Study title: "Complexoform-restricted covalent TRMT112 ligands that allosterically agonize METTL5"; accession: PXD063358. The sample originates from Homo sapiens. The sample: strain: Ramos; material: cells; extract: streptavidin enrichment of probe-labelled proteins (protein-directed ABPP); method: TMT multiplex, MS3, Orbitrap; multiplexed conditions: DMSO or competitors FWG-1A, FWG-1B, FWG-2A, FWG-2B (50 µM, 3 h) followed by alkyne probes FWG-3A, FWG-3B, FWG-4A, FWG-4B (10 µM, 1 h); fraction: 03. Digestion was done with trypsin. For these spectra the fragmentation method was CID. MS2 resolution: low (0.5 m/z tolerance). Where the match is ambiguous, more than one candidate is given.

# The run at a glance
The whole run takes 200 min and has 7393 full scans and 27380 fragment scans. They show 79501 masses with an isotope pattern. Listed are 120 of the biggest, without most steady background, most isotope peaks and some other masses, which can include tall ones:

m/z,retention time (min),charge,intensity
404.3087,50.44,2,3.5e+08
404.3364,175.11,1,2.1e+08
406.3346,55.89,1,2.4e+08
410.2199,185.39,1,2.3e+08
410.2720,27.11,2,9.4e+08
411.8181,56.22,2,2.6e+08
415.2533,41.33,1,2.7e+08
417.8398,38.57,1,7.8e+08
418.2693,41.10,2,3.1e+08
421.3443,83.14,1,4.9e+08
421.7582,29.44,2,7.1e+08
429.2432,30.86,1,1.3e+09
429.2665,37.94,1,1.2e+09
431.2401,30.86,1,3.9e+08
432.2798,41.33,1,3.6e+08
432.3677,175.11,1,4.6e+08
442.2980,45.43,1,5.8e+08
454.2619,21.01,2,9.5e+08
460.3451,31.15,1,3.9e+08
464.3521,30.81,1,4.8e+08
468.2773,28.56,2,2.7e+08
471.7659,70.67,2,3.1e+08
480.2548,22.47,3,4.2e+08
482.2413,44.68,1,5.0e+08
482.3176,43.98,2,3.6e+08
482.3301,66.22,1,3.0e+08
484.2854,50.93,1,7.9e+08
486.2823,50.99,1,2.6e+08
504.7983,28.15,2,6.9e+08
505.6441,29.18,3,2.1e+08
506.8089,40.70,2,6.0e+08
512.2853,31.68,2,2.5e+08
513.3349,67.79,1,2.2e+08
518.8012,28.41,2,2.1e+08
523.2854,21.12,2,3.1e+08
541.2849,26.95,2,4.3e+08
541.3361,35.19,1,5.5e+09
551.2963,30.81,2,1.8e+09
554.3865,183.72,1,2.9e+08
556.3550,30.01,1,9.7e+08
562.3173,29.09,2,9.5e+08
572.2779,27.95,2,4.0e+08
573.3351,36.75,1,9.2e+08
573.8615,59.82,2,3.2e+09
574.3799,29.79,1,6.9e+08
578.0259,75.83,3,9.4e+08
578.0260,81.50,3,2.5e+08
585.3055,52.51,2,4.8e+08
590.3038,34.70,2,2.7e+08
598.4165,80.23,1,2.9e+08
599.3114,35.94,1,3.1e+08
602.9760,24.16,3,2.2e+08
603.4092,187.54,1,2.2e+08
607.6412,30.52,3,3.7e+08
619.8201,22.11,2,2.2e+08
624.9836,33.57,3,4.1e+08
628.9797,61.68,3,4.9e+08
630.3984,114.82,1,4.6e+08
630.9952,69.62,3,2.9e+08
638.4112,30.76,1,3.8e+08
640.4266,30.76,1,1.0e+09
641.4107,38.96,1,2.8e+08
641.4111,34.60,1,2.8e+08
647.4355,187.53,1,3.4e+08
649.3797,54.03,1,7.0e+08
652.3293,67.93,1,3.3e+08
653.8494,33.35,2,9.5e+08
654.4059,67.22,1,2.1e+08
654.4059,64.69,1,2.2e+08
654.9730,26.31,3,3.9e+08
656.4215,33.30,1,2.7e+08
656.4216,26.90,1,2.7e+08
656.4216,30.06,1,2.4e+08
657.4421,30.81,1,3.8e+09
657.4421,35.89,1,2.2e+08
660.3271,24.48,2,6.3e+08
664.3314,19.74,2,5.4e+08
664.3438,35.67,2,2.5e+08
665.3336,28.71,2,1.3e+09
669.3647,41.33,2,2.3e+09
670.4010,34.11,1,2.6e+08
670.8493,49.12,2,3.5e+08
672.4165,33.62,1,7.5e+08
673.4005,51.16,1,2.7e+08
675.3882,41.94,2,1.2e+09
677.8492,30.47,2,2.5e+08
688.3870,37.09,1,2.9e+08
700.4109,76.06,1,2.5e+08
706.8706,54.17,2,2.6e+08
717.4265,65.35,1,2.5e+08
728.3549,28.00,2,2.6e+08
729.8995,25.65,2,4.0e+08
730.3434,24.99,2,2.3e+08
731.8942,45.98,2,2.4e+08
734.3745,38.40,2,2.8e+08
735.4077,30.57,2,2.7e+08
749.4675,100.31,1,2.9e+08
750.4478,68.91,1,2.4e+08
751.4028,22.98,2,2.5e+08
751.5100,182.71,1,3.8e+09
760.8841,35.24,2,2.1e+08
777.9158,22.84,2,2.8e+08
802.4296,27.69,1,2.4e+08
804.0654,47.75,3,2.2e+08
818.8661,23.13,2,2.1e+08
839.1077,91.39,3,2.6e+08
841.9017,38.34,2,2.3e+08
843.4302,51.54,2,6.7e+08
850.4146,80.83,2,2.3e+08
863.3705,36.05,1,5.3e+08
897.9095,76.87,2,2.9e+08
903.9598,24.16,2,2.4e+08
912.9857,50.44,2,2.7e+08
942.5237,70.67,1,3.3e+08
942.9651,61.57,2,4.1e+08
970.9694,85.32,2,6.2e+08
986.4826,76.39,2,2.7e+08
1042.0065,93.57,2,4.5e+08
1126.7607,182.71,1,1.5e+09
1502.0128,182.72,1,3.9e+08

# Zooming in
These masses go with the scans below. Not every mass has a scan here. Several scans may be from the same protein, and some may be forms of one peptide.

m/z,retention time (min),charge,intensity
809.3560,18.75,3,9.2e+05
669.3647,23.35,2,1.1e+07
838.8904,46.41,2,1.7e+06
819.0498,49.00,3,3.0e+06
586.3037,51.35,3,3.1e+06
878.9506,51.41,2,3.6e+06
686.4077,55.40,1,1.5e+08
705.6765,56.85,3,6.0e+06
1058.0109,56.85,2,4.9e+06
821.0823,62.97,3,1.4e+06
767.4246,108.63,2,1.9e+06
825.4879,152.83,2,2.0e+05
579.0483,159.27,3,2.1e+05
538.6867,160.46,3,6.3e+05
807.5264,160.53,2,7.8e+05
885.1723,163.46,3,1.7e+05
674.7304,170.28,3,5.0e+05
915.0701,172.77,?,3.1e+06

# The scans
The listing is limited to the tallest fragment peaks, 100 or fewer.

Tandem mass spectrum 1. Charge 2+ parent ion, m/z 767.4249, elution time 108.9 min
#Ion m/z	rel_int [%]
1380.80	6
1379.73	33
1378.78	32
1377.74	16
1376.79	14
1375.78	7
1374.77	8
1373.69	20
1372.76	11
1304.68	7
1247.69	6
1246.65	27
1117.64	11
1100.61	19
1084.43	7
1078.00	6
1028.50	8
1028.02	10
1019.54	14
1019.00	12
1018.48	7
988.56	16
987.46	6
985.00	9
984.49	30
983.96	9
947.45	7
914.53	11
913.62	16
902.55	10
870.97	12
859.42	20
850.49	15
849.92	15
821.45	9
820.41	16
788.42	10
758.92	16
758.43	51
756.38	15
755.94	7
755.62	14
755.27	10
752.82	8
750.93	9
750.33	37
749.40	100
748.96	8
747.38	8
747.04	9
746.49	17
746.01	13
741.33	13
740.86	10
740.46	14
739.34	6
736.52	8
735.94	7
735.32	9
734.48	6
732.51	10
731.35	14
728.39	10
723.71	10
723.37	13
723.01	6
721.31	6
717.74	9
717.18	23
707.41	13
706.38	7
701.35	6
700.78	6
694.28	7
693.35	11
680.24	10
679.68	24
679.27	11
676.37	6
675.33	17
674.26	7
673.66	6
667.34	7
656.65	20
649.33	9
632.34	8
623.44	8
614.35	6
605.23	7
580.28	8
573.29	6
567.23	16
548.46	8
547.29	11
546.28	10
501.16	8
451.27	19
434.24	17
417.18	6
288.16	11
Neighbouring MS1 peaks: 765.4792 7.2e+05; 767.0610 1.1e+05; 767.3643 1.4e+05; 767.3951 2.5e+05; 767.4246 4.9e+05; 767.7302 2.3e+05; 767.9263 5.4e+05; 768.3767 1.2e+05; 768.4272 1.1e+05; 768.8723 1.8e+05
Likeliest peptide: (tmtpro)-ELQALEEELR 99%
Source protein: Tubulin epsilon and delta complex protein 1 (TEDC1, Q86SX3)
Explained peaks:
| m/z | ion |
|---|---|
| 288.16 | y2 |
| 417.18 | y3 |
| 546.28 | y4 |
| 788.42 | y6 |
| 859.42 | y7 |
| 987.46 | y8 |
| 1100.61 | y9 |
| 434.24 | b1 |
| 547.29 | b2 |
| 746.49 | b4 |
| 988.56 | b6 |
| 1117.64 | b7 |
| 1246.65 | b8 |
| 728.39 | b4-H2O |
| 675.33 | y5 or b3 |
| 758.43 | p-H2O^2+ |
| 1247.69 | b8 isotope |

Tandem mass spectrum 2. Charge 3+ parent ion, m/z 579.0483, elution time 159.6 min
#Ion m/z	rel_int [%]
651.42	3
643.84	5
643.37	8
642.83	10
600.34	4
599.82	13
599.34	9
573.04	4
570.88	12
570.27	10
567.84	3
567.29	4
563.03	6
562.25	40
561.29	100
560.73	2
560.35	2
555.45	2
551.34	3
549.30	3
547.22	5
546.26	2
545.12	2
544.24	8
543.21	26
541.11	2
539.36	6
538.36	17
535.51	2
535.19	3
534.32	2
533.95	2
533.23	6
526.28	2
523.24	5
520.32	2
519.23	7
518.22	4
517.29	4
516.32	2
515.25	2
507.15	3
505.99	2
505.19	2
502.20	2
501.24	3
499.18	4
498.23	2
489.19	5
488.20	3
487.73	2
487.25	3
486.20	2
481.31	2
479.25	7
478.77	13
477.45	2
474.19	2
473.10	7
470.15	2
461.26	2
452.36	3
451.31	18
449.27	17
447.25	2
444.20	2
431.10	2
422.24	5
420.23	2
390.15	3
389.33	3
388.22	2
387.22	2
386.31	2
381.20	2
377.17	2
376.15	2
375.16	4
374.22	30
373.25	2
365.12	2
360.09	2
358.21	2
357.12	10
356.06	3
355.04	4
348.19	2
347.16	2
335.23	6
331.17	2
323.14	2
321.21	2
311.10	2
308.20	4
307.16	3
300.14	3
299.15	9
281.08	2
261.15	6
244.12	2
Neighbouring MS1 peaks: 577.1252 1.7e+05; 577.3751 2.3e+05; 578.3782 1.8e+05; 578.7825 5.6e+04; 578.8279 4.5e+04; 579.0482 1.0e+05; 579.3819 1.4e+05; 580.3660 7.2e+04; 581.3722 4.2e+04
Likeliest peptide: (tmtpro)-ALK(tmtpro)YLSK(tmtpro) 45%; (tmtpro)-LVVNLLQLSK(tmtpro) 20%
Different peptides fit this precursor.
Explained peaks for the leading candidate:
| m/z | ion |
|---|---|
| 451.31 | y1 |
| 538.36 | y2 |
| 651.42 | y3 |
| 543.21 | b4^2+ |
| 599.82 | b5^2+ |
| 642.83 | b6^2+ |
| 452.36 | y1 isotope |
| 539.36 | y2 isotope |

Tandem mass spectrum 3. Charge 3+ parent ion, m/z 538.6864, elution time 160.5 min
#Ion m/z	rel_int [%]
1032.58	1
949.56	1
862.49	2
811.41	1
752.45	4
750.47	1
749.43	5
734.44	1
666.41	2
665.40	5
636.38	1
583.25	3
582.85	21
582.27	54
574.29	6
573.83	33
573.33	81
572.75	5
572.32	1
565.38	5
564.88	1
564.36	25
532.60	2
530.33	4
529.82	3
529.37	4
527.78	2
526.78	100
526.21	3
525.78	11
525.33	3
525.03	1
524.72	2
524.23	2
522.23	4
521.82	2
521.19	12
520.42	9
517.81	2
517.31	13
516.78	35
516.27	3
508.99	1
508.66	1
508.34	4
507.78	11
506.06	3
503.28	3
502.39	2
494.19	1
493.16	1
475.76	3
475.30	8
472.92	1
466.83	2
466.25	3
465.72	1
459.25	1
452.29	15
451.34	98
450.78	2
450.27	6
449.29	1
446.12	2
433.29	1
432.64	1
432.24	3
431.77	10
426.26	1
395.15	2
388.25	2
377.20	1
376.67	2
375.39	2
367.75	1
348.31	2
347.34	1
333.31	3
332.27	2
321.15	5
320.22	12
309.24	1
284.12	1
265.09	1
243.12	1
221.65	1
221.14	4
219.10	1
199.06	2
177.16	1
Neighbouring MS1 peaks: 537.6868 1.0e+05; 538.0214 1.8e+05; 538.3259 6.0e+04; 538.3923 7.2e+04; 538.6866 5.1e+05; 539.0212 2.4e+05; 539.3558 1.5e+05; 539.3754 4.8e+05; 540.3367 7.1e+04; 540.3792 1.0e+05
Likeliest peptide: (tmtpro)-AFLLISTLK(tmtpro) 99%
Source protein: Leucine-rich repeat protein 1 (LRR1, Q96L50)
Explained peaks:
| m/z | ion |
|---|---|
| 451.34 | y1 |
| 564.36 | y2 |
| 665.40 | y3 |
| 333.31 | y3^2+ |
| 752.45 | y4 |
| 749.43 | b4 |
| 862.49 | b5 |
| 431.77 | b5^2+ |
| 475.30 | b6^2+ |
| 525.78 | b7^2+ |
| 582.27 | b8^2+ |
| 466.25 | b6-H2O^2+ |
| 516.78 | b7-H2O^2+ |
| 573.33 | b8-H2O^2+ |
| 452.29 | y1 isotope |
| 666.41 | y3 isotope |
| 750.47 | b4 isotope |

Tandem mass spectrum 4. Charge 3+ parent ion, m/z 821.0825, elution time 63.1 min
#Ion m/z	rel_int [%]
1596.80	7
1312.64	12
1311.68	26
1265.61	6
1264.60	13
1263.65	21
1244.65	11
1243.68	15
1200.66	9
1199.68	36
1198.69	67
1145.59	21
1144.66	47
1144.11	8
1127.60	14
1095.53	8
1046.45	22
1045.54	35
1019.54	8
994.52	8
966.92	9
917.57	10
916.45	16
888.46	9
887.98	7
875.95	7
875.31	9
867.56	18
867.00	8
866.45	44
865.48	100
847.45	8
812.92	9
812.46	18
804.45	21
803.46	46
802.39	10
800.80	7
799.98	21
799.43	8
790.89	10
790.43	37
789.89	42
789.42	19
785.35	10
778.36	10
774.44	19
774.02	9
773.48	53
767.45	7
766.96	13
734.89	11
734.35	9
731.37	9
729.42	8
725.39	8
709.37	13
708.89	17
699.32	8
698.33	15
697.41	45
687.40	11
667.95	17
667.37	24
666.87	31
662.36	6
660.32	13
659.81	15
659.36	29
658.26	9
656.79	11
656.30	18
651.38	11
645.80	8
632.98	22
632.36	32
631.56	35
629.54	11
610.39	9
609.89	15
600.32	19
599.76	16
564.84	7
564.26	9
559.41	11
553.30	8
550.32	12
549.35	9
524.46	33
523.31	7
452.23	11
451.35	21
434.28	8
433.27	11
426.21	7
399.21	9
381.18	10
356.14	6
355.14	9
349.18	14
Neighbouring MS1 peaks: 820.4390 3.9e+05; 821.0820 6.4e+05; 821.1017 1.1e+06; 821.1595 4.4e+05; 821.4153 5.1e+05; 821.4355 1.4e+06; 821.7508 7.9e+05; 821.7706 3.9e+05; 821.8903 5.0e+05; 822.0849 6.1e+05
Likeliest peptide: (tmtpro)-EPELPQEAPATEPAPPPAC(cam)R 99%
Source protein: Leukocyte receptor cluster member 9 (LENG9, Q96B70)
Explained peaks:
| m/z | ion |
|---|---|
| 600.32 | y5 |
| 697.41 | y6 |
| 349.18 | y6^2+ |
| 865.48 | y8 |
| 433.27 | y8^2+ |
| 994.52 | y9 |
| 1095.53 | y10 |
| 1263.65 | y12 |
| 773.48 | b4 |
| 1127.60 | b7 |
| 1198.69 | b8 |
| 734.35 | b11^2+ |
| 1596.80 | b12 |
| 1144.11 | b19^2+ |
| 725.39 | b11-H2O^2+ |
| 789.89 | b12-H2O^2+ |
| 1019.54 | b17-H2O^2+ |
| 698.33 | y6 isotope |
| 866.45 | y8 isotope |
| 1199.68 | b8 isotope |
| 1264.60 | y12 isotope |

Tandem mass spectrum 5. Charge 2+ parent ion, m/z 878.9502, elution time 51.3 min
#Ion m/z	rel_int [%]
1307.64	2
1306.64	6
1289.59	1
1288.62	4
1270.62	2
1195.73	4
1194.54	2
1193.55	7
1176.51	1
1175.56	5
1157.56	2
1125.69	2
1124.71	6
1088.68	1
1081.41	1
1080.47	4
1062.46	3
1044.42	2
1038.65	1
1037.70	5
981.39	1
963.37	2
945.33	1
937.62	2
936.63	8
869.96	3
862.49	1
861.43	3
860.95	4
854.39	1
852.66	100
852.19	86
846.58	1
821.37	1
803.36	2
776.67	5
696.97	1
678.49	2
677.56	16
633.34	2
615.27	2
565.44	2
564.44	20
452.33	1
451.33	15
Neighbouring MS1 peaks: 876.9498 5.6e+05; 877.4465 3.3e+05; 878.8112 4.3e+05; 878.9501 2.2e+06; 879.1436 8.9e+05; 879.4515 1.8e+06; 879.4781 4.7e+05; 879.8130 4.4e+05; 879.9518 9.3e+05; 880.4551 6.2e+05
Likeliest peptide: TEDSEASTC(cam)VIIK(tmtpro) 99%
Source protein: Prolyl endopeptidase-like (PREPL, Q4J6C6)
Explained peaks:
| m/z | ion |
|---|---|
| 451.33 | y1 |
| 564.44 | y2 |
| 677.56 | y3 |
| 776.67 | y4 |
| 936.63 | y5 |
| 1037.70 | y6 |
| 1124.71 | y7 |
| 1195.73 | y8 |
| 633.34 | b6 |
| 821.37 | b8 |
| 981.39 | b9 |
| 1080.47 | b10 |
| 1193.55 | b11 |
| 1306.64 | b12 |
| 1062.46 | b10-H2O |
| 1175.56 | b11-H2O |
| 1288.62 | b12-H2O |
| 869.96 | p-H2O^2+ |
| 452.33 | y1 isotope |
| 565.44 | y2 isotope |
| 678.49 | y3 isotope |
| 937.62 | y5 isotope |
| 1038.65 | y6 isotope |
| 1081.41 | b10 isotope |
| 1125.69 | y7 isotope |
| 1176.51 | b11-H2O isotope |
| 1194.54 | b11 isotope |
| 1289.59 | b12-H2O isotope |
| 1307.64 | b12 isotope |

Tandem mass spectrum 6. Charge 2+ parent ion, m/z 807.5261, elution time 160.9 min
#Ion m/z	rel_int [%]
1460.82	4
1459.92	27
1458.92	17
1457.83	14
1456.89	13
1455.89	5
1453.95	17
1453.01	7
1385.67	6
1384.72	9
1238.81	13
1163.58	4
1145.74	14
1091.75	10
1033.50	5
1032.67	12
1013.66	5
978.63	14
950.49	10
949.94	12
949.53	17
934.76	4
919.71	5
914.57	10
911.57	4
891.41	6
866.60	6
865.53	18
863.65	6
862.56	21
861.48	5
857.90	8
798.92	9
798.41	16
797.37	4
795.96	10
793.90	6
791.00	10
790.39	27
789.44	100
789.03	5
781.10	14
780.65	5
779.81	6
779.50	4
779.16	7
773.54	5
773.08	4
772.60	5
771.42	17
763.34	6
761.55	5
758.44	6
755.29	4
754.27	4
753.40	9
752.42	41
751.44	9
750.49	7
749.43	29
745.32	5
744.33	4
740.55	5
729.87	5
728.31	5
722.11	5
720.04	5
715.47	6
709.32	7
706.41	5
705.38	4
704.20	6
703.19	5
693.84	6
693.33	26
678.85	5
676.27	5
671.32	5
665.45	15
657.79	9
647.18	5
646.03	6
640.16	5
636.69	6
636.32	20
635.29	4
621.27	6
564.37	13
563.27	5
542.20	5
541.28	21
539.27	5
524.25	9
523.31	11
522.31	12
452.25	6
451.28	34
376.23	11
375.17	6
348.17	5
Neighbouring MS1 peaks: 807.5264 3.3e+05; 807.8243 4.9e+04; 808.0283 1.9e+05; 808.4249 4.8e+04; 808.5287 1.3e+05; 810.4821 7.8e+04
Same neutral mass as scan 3, in a different charge state and at about the same time. Shared peaks include scan 3's b4, b5, y1, y2, y3 and y4.
Likeliest peptide: (tmtpro)-AFLLISTLK(tmtpro) 99%
Source protein: Leucine-rich repeat protein 1 (LRR1, Q96L50)
Explained peaks:
| m/z | ion |
|---|---|
| 451.28 | y1 |
| 564.37 | y2 |
| 665.45 | y3 |
| 752.42 | y4 |
| 865.53 | y5 |
| 978.63 | y6 |
| 1091.75 | y7 |
| 1238.81 | y8 |
| 376.23 | b1 |
| 523.31 | b2 |
| 636.32 | b3 |
| 749.43 | b4 |
| 862.56 | b5 |
| 949.53 | b6 |
| 1032.67 | b7-H2O |
| 1145.74 | b8-H2O |
| 348.17 | a1 |
| 798.41 | p-H2O^2+ |
| 452.25 | y1 isotope |
| 750.49 | b4 isotope |
| 753.40 | y4 isotope |
| 863.65 | b5 isotope |
| 866.60 | y5 isotope |
| 1033.50 | b7-H2O isotope |

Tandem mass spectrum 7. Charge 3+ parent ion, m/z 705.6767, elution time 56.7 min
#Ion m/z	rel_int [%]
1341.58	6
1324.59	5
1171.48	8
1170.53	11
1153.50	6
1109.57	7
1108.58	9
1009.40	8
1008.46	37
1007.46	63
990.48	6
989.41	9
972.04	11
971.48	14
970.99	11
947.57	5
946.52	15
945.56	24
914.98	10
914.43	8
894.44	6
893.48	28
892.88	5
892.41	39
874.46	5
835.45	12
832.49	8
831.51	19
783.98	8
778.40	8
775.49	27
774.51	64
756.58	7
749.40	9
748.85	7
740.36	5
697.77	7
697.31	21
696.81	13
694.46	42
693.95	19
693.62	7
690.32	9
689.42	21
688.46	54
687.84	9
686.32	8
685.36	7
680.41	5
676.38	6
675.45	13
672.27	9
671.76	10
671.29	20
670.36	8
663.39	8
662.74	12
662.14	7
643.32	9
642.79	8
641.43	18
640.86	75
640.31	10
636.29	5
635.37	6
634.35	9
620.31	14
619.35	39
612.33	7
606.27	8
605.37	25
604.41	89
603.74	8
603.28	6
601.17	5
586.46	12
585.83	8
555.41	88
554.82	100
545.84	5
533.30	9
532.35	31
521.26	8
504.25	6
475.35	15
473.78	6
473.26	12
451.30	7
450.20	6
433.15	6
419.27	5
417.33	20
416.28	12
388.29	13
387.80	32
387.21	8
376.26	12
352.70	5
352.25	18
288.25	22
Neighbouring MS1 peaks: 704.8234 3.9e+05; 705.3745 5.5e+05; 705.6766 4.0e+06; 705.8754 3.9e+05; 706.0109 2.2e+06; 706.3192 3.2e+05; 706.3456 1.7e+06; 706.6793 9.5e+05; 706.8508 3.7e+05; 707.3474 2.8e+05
Likeliest peptide: (tmtpro)-AVEVAGNYDGESSDELR 99%
Source protein: Serine-protein kinase ATM (ATM, Q13315)
Explained peaks:
| m/z | ion |
|---|---|
| 288.25 | y2 |
| 417.33 | y3 |
| 532.35 | y4 |
| 619.35 | y5 |
| 835.45 | y7 |
| 892.41 | y8 |
| 1007.46 | y9 |
| 504.25 | y9^2+ |
| 1170.53 | y10 |
| 585.83 | y10^2+ |
| 642.79 | y11^2+ |
| 1341.58 | y12 |
| 671.29 | y12^2+ |
| 376.26 | b1 |
| 475.35 | b2 |
| 604.41 | b3 |
| 774.51 | b5 |
| 387.80 | b5^2+ |
| 831.51 | b6 |
| 945.56 | b7 |
| 1108.58 | b8 |
| 554.82 | b8^2+ |
| 612.33 | b9^2+ |
| 640.86 | b10^2+ |
| 748.85 | b12^2+ |
| 914.43 | b15^2+ |
| 970.99 | b16^2+ |
| 874.46 | y8-H2O |
| 1153.50 | y10-NH3 |
| 1324.59 | y12-NH3 |
| 545.84 | b8-H2O^2+ |
| 675.45 | a4 |
| 533.30 | y4 isotope |
| 605.37 | b3 isotope |
| 620.31 | y5 isotope |
| 775.49 | b5 isotope |
| 832.49 | b6 isotope |
| 946.52 | b7 isotope |
| 1008.46 | y9 isotope |
| 1109.57 | b8 isotope |
| 1171.48 | y10 isotope |

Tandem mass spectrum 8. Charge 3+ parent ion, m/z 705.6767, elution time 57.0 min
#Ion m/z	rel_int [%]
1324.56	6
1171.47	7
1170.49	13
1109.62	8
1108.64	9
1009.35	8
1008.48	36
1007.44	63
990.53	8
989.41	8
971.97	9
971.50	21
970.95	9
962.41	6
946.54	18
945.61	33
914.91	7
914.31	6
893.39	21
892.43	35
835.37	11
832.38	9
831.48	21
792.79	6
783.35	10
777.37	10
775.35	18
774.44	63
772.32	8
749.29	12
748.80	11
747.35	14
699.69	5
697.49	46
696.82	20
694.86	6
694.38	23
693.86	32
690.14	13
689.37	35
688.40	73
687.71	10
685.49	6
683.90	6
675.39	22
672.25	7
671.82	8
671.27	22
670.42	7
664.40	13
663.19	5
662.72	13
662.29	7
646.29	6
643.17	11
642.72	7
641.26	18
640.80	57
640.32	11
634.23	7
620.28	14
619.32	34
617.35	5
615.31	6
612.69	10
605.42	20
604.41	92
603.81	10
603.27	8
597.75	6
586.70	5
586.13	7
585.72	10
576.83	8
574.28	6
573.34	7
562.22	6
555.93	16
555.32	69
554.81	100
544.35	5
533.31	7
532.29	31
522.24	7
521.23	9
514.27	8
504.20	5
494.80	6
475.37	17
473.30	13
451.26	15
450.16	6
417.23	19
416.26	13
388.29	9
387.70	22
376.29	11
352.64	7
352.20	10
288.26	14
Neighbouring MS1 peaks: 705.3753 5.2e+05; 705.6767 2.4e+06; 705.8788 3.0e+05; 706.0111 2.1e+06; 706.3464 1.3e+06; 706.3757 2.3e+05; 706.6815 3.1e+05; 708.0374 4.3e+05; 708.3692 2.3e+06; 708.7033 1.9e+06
The same precursor as scan 7 and at about the same time. The peaks in common include scan 7's y7, y8, y9, y9^2+, y10, y10^2+, y11^2+ and y12^2+.
Likeliest peptide: (tmtpro)-AVEVAGNYDGESSDELR 99%
Source protein: Serine-protein kinase ATM (ATM, Q13315)
Explained peaks:
| m/z | ion |
|---|---|
| 288.26 | y2 |
| 417.23 | y3 |
| 532.29 | y4 |
| 619.32 | y5 |
| 835.37 | y7 |
| 892.43 | y8 |
| 1007.44 | y9 |
| 504.20 | y9^2+ |
| 1170.49 | y10 |
| 585.72 | y10^2+ |
| 642.72 | y11^2+ |
| 671.27 | y12^2+ |
| 376.29 | b1 |
| 475.37 | b2 |
| 604.41 | b3 |
| 774.44 | b5 |
| 831.48 | b6 |
| 945.61 | b7 |
| 1108.64 | b8 |
| 554.81 | b8^2+ |
| 640.80 | b10^2+ |
| 748.80 | b12^2+ |
| 970.95 | b16^2+ |
| 514.27 | y4-H2O |
| 989.41 | y9-H2O |
| 576.83 | y10-H2O^2+ |
| 1324.56 | y12-NH3 |
| 662.29 | y12-H2O^2+ |
| 747.35 | y14-H2O^2+ |
| 685.49 | b4-H2O |
| 783.35 | b13-H2O^2+ |
| 533.31 | y4 isotope |
| 605.42 | b3 isotope |
| 620.28 | y5 isotope |
| 775.35 | b5 isotope |
| 832.38 | b6 isotope |
| 893.39 | y8 isotope |
| 946.54 | b7 isotope |
| 1008.48 | y9 isotope |
| 1109.62 | b8 isotope |
| 1171.47 | y10 isotope |

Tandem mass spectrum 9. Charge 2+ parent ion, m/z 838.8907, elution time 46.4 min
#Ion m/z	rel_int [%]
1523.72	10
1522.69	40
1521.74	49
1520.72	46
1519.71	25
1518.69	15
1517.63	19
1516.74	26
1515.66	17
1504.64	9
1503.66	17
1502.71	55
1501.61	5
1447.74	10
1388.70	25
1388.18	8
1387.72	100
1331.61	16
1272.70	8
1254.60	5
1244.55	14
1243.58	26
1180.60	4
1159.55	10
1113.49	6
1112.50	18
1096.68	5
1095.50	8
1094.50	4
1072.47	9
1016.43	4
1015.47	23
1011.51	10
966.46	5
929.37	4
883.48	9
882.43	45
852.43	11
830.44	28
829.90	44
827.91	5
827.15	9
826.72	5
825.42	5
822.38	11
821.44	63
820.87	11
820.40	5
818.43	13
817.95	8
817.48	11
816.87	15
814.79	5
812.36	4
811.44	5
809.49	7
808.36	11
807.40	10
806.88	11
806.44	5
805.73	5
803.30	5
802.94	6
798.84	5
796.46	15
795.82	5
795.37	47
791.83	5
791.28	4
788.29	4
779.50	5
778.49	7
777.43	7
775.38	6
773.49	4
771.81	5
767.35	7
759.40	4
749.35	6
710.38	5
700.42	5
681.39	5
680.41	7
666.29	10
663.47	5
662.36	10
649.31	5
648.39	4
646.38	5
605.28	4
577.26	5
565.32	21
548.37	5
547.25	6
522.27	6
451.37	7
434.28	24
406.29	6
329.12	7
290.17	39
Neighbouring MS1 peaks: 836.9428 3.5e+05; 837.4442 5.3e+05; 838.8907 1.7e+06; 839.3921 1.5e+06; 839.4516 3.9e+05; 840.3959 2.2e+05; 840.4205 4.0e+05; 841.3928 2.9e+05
Likeliest peptide: (tmtpro)-EMTEGYGSLDDR 99%
Source protein: Protein timeless homolog (TIMELESS, Q9UNS1)
Explained peaks:
| m/z | ion |
|---|---|
| 290.17 | y2 |
| 605.28 | y5 |
| 662.36 | y6 |
| 825.42 | y7 |
| 882.43 | y8 |
| 1011.51 | y9 |
| 1112.50 | y10 |
| 1243.58 | y11 |
| 434.28 | b1 |
| 565.32 | b2 |
| 666.29 | b3 |
| 795.37 | b4 |
| 852.43 | b5 |
| 1015.47 | b6 |
| 1072.47 | b7 |
| 1159.55 | b8 |
| 1272.70 | b9 |
| 1387.72 | b10 |
| 1502.71 | b11 |
| 807.40 | y7-H2O |
| 808.36 | y7-NH3 |
| 1094.50 | y10-H2O |
| 1095.50 | y10-NH3 |
| 547.25 | b2-H2O |
| 648.39 | b3-H2O |
| 777.43 | b4-H2O |
| 1254.60 | b9-H2O |
| 406.29 | a1 |
| 767.35 | a4 |
| 829.90 | p-H2O^2+ |
| 663.47 | y6 isotope |
| 809.49 | y7-NH3 isotope |
| 883.48 | y8 isotope |
| 1016.43 | b6 isotope |
| 1096.68 | y10-NH3 isotope |
| 1113.49 | y10 isotope |
| 1244.55 | y11 isotope |
| 1503.66 | b11 isotope |

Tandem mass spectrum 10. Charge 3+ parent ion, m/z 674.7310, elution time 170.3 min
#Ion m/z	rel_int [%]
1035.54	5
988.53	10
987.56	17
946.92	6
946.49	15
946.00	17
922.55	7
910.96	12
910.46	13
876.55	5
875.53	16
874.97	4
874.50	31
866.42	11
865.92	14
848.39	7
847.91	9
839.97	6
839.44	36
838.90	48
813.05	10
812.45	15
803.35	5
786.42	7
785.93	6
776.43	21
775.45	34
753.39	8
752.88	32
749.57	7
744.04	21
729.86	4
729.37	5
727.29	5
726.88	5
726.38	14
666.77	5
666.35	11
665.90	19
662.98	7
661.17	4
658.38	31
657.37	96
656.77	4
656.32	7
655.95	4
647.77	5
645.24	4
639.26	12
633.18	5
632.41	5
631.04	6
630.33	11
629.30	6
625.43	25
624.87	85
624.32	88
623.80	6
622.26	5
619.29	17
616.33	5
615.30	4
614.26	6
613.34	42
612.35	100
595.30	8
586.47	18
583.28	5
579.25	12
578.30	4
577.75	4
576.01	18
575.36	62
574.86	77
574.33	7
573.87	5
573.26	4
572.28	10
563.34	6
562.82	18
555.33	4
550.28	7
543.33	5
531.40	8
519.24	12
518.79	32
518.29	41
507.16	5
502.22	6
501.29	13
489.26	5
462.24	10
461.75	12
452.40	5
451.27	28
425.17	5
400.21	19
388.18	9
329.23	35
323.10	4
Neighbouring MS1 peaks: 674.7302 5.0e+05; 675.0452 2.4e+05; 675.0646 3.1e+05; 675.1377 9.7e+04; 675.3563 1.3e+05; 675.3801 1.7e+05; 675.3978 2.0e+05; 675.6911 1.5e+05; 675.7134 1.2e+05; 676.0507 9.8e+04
Likeliest peptide: (tmtpro)-LLPM(ox)FIIVVPGM(ox)ISR 90%
Source protein: Sodium/myo-inositol cotransporter (SLC5A3, P53794)
Explained peaks:
| m/z | ion |
|---|---|
| 579.25 | y5 |
| 388.18 | y7^2+ |
| 874.50 | y8 |
| 987.56 | y9 |
| 531.40 | b2 |
| 922.55 | b5 |
| 1035.54 | b6 |
| 574.86 | b7^2+ |
| 624.32 | y11^2+ or b8^2+ |
| 775.45 | y7 or b4 |
| 988.53 | y9 isotope |

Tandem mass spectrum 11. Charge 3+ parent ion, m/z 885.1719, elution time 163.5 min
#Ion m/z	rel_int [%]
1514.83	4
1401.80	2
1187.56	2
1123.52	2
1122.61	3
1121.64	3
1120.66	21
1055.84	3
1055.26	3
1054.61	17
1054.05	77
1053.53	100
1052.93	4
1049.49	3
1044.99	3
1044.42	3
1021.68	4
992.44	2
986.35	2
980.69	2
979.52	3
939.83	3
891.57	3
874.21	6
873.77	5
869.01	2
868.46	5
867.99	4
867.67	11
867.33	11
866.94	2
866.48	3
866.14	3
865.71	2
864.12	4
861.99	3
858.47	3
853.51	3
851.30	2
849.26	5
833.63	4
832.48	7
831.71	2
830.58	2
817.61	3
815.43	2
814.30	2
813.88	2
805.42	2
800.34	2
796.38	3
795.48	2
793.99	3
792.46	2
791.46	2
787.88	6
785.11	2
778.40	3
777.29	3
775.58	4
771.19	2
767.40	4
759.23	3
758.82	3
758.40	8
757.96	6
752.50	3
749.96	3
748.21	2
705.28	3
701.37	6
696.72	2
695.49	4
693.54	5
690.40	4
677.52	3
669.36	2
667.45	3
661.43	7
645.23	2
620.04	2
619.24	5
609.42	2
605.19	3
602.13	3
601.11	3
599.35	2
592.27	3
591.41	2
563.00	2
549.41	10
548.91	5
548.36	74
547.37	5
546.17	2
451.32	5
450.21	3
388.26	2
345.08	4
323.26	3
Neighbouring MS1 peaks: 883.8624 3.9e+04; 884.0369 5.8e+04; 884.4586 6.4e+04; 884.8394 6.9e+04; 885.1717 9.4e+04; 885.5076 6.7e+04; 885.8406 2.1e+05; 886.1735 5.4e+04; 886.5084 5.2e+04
Likeliest peptide: (tmtpro)-LM(ox)VNLTQPALLC(cam)FGNLPK(tmtpro) 99%
Source protein: Protein timeless homolog (TIMELESS, Q9UNS1)
Explained peaks:
| m/z | ion |
|---|---|
| 451.32 | y1 |
| 548.36 | y2 |
| 661.43 | y3 |
| 775.58 | y4 |
| 832.48 | y5 |
| 979.52 | y6 |
| 767.40 | y11^2+ |
| 778.40 | b4 |
| 891.57 | b5 |
| 1120.66 | b7 |
| 1401.80 | b10 |
| 1514.83 | b11 |
| 1053.53 | b16^2+ |
| 815.43 | y5-NH3 |
| 833.63 | y5 isotope |

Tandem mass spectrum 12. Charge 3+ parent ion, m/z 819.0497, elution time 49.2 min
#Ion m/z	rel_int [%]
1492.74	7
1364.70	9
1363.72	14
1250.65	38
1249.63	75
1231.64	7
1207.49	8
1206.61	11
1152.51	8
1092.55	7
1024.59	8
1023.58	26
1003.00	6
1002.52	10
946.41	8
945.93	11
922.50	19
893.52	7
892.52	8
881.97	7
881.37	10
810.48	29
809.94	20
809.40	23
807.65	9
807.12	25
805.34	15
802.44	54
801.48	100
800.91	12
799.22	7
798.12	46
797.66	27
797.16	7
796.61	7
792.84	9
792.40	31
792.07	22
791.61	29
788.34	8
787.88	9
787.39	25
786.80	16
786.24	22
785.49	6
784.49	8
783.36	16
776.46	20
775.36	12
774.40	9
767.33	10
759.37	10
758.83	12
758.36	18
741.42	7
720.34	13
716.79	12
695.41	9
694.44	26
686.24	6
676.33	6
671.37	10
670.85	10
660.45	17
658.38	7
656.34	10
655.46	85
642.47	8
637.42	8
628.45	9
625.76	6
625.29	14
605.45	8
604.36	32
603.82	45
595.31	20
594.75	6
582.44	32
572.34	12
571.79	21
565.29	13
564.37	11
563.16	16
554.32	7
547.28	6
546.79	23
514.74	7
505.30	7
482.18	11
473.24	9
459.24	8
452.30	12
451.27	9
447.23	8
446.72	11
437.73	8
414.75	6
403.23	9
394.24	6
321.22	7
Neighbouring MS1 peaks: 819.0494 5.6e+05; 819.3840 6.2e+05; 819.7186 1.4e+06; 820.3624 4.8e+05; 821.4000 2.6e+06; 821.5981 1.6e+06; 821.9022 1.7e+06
Likeliest peptide: (tmtpro)-EM(ox)SHSAENPETLDEIYNR 99%
Source protein: Serine-protein kinase ATM (ATM, Q13315)
Explained peaks:
| m/z | ion |
|---|---|
| 452.30 | y3 |
| 565.29 | y4 |
| 694.44 | y5 |
| 809.40 | y6 |
| 922.50 | y7 |
| 1023.58 | y8 |
| 1152.51 | y9 |
| 1249.63 | y10 |
| 625.29 | y10^2+ |
| 1363.72 | y11 |
| 1492.74 | y12 |
| 805.34 | b4 |
| 403.23 | b4^2+ |
| 892.52 | b5 |
| 446.72 | b5^2+ |
| 482.18 | b6^2+ |
| 1092.55 | b7 |
| 546.79 | b7^2+ |
| 1206.61 | b8 |
| 603.82 | b8^2+ |
| 716.79 | b10^2+ |
| 767.33 | b11^2+ |
| 881.37 | b13^2+ |
| 945.93 | b14^2+ |
| 676.33 | y5-H2O |
| 792.40 | y6-NH3 |
| 1231.64 | y10-H2O |
| 787.39 | b4-H2O |
| 1002.52 | b15^2+ or y17-H2O^2+ |
| 695.41 | y5 isotope |
| 1024.59 | y8 isotope |
| 1207.49 | b8 isotope |
| 1250.65 | y10 isotope |
| 1364.70 | y11 isotope |

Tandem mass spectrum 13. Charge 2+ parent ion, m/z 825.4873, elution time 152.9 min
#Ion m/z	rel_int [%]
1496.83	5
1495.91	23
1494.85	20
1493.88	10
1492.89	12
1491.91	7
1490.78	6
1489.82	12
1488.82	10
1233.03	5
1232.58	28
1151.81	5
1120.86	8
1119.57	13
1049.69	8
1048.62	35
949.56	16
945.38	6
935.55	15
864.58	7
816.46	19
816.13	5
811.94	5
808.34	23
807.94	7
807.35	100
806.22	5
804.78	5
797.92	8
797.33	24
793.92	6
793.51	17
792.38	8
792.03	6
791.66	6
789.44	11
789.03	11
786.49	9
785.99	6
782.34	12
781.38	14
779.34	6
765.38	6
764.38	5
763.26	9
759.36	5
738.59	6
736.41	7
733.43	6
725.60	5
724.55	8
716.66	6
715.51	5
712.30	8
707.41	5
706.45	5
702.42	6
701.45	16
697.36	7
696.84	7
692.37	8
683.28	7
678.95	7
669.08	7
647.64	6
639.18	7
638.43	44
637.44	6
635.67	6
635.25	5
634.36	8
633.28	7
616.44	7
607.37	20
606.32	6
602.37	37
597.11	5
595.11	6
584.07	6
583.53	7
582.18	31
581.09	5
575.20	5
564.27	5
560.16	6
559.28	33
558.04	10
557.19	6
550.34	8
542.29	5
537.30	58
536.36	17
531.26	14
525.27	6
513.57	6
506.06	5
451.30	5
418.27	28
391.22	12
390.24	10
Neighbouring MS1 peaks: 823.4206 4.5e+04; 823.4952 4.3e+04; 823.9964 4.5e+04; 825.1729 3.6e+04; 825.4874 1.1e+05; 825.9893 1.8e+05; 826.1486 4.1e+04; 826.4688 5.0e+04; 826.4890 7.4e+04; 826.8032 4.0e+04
Likeliest peptide: (tmtpro)-LLAVYALPSWGR 99%
Source protein: E3 ubiquitin-protein ligase RNF31 (RNF31, Q96EP0)
Explained peaks:
| m/z | ion |
|---|---|
| 786.49 | y7 |
| 949.56 | y8 |
| 1119.57 | y10 |
| 531.26 | b2 |
| 701.45 | b4 |
| 864.58 | b5 |
| 935.55 | b6 |
| 697.36 | y6-H2O |
| 390.24 | a1 |
| 418.27 | b1 or y3 |
| 602.37 | y5 or b3 |
| 1048.62 | y9 or b7 |
| 1232.58 | y11 or b9 |
| 816.46 | p-H2O^2+ |
| 702.42 | b4 isotope |

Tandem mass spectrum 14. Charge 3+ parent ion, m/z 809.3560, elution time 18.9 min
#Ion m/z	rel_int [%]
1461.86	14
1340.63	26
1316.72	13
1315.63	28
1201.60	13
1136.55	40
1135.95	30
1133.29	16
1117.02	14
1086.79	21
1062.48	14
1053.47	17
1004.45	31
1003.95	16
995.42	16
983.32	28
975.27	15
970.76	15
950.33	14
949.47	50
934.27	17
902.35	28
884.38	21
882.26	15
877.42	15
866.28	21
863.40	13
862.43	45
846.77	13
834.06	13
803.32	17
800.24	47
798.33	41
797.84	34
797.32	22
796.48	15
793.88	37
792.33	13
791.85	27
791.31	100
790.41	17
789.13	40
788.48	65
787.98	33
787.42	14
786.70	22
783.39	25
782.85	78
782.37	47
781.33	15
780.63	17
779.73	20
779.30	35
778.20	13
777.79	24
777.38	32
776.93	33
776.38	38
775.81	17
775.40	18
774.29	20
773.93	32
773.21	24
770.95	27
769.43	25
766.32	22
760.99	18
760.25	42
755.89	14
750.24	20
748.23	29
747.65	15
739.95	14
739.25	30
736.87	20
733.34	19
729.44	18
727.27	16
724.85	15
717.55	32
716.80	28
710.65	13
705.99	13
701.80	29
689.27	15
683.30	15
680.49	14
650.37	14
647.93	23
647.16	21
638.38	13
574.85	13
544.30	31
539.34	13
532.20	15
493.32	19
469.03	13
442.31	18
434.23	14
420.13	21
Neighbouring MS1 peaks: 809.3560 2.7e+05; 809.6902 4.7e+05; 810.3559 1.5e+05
Likeliest peptide: (tmtpro)-DSGC(cam)C(cam)VQNDHSGC(cam)IQTQR 99%
Source protein: Inactive rhomboid protein 2 (RHBDF2, Q6PJF5)
Explained peaks:
| m/z | ion |
|---|---|
| 532.20 | y4 |
| 862.43 | y7 |
| 949.47 | y8 |
| 1201.60 | y10 |
| 1315.63 | y11 |
| 1003.95 | y17^2+ |
| 420.13 | b1 |
| 884.38 | b5 |
| 983.32 | b6 |
| 1340.63 | b9 |
| 739.25 | b10^2+ |
| 782.85 | b11^2+ |
| 1062.48 | b16^2+ |
| 787.42 | y6-H2O |
| 866.28 | b5-H2O |
| 773.93 | b11-H2O^2+ |
| 863.40 | y7 isotope |
| 950.33 | y8 isotope |
| 1316.72 | y11 isotope |

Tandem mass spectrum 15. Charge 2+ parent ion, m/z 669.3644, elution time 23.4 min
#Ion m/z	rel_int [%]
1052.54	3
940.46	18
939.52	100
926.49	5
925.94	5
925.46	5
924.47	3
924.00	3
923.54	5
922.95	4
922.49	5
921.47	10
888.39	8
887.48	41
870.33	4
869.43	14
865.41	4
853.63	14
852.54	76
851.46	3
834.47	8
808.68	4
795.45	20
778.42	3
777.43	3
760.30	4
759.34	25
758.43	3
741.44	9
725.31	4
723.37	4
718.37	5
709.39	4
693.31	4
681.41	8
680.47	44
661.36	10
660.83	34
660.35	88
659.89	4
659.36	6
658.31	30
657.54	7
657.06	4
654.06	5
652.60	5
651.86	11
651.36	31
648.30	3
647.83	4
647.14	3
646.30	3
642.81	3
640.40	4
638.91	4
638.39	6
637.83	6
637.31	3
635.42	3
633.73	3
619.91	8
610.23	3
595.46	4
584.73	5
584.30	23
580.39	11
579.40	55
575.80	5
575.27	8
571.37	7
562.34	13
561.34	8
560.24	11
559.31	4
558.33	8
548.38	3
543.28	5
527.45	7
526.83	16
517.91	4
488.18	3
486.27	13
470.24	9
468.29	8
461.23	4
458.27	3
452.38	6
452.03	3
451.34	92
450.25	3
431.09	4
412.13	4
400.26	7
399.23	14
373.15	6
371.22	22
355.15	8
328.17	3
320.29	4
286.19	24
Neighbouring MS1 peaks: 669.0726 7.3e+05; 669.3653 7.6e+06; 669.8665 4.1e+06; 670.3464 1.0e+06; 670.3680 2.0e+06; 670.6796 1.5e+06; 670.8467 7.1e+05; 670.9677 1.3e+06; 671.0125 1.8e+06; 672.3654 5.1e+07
Likeliest peptide: VADISGDTQK(tmtpro) 99%
Source protein: Staphylococcal nuclease domain-containing protein 1 (SND1, Q7KZF4)
Explained peaks:
| m/z | ion |
|---|---|
| 451.34 | y1 |
| 579.40 | y2 |
| 680.47 | y3 |
| 795.45 | y4 |
| 852.54 | y5 |
| 939.52 | y6 |
| 470.24 | y6^2+ |
| 1052.54 | y7 |
| 526.83 | y7^2+ |
| 584.30 | y8^2+ |
| 286.19 | b3 |
| 399.23 | b4 |
| 486.27 | b5 |
| 543.28 | b6 |
| 658.31 | b7 |
| 759.34 | b8 |
| 887.48 | b9 |
| 562.34 | y2-NH3 |
| 777.43 | y4-H2O |
| 834.47 | y5-H2O |
| 921.47 | y6-H2O |
| 468.29 | b5-H2O |
| 640.40 | b7-H2O |
| 741.44 | b8-H2O |
| 869.43 | b9-H2O |
| 371.22 | a4 |
| 660.35 | p-H2O^2+ |
| 580.39 | y2 isotope |
| 659.36 | b7 isotope |
| 681.41 | y3 isotope |
| 760.30 | b8 isotope |
| 853.63 | y5 isotope |
| 888.39 | b9 isotope |
| 940.46 | y6 isotope |

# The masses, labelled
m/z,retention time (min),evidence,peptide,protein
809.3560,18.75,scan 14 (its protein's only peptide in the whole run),(tmtpro)-DSGC(cam)C(cam)VQNDHSGC(cam)IQTQR,RHBDF2 (rests on one peptide)
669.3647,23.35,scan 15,VADISGDTQK(tmtpro),SND1
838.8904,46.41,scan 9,(tmtpro)-EMTEGYGSLDDR,TIMELESS
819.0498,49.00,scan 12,(tmtpro)-EM(ox)SHSAENPETLDEIYNR,ATM
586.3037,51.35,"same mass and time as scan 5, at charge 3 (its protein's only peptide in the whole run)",TEDSEASTC(cam)VIIK(tmtpro),PREPL (rests on one peptide)
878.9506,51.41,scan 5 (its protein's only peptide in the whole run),TEDSEASTC(cam)VIIK(tmtpro),PREPL (rests on one peptide)
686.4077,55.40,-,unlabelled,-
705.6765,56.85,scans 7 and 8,(tmtpro)-AVEVAGNYDGESSDELR,ATM
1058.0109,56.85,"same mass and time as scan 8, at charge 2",(tmtpro)-AVEVAGNYDGESSDELR,ATM
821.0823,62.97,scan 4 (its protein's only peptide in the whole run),(tmtpro)-EPELPQEAPATEPAPPPAC(cam)R,LENG9 (rests on one peptide)
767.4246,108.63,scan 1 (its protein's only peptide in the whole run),(tmtpro)-ELQALEEELR,TEDC1 (rests on one peptide)
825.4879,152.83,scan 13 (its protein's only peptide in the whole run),(tmtpro)-LLAVYALPSWGR,RNF31 (rests on one peptide)
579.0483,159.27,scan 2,(tmtpro)-ALK(tmtpro)YLSK(tmtpro) (only a guess),-
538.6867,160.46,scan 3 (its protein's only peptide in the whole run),(tmtpro)-AFLLISTLK(tmtpro),LRR1 (rests on one peptide)
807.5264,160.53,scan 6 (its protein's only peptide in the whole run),(tmtpro)-AFLLISTLK(tmtpro),LRR1 (rests on one peptide)
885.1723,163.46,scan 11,(tmtpro)-LM(ox)VNLTQPALLC(cam)FGNLPK(tmtpro),TIMELESS
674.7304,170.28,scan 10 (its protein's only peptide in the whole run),(tmtpro)-LLPM(ox)FIIVVPGM(ox)ISR,SLC5A3 (rests on one peptide)
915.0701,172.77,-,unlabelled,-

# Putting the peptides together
- Scans 7, 8 and 12: 2 peptides of Serine-protein kinase ATM (ATM, Q13315). These scans cover residues 1133-1150 and 2364-2380 of its 3056 residues.
- Scans 9 and 11: 2 peptides of Protein timeless homolog (TIMELESS, Q9UNS1). These scans cover residues 85-102 and 802-813 of its 1208 residues.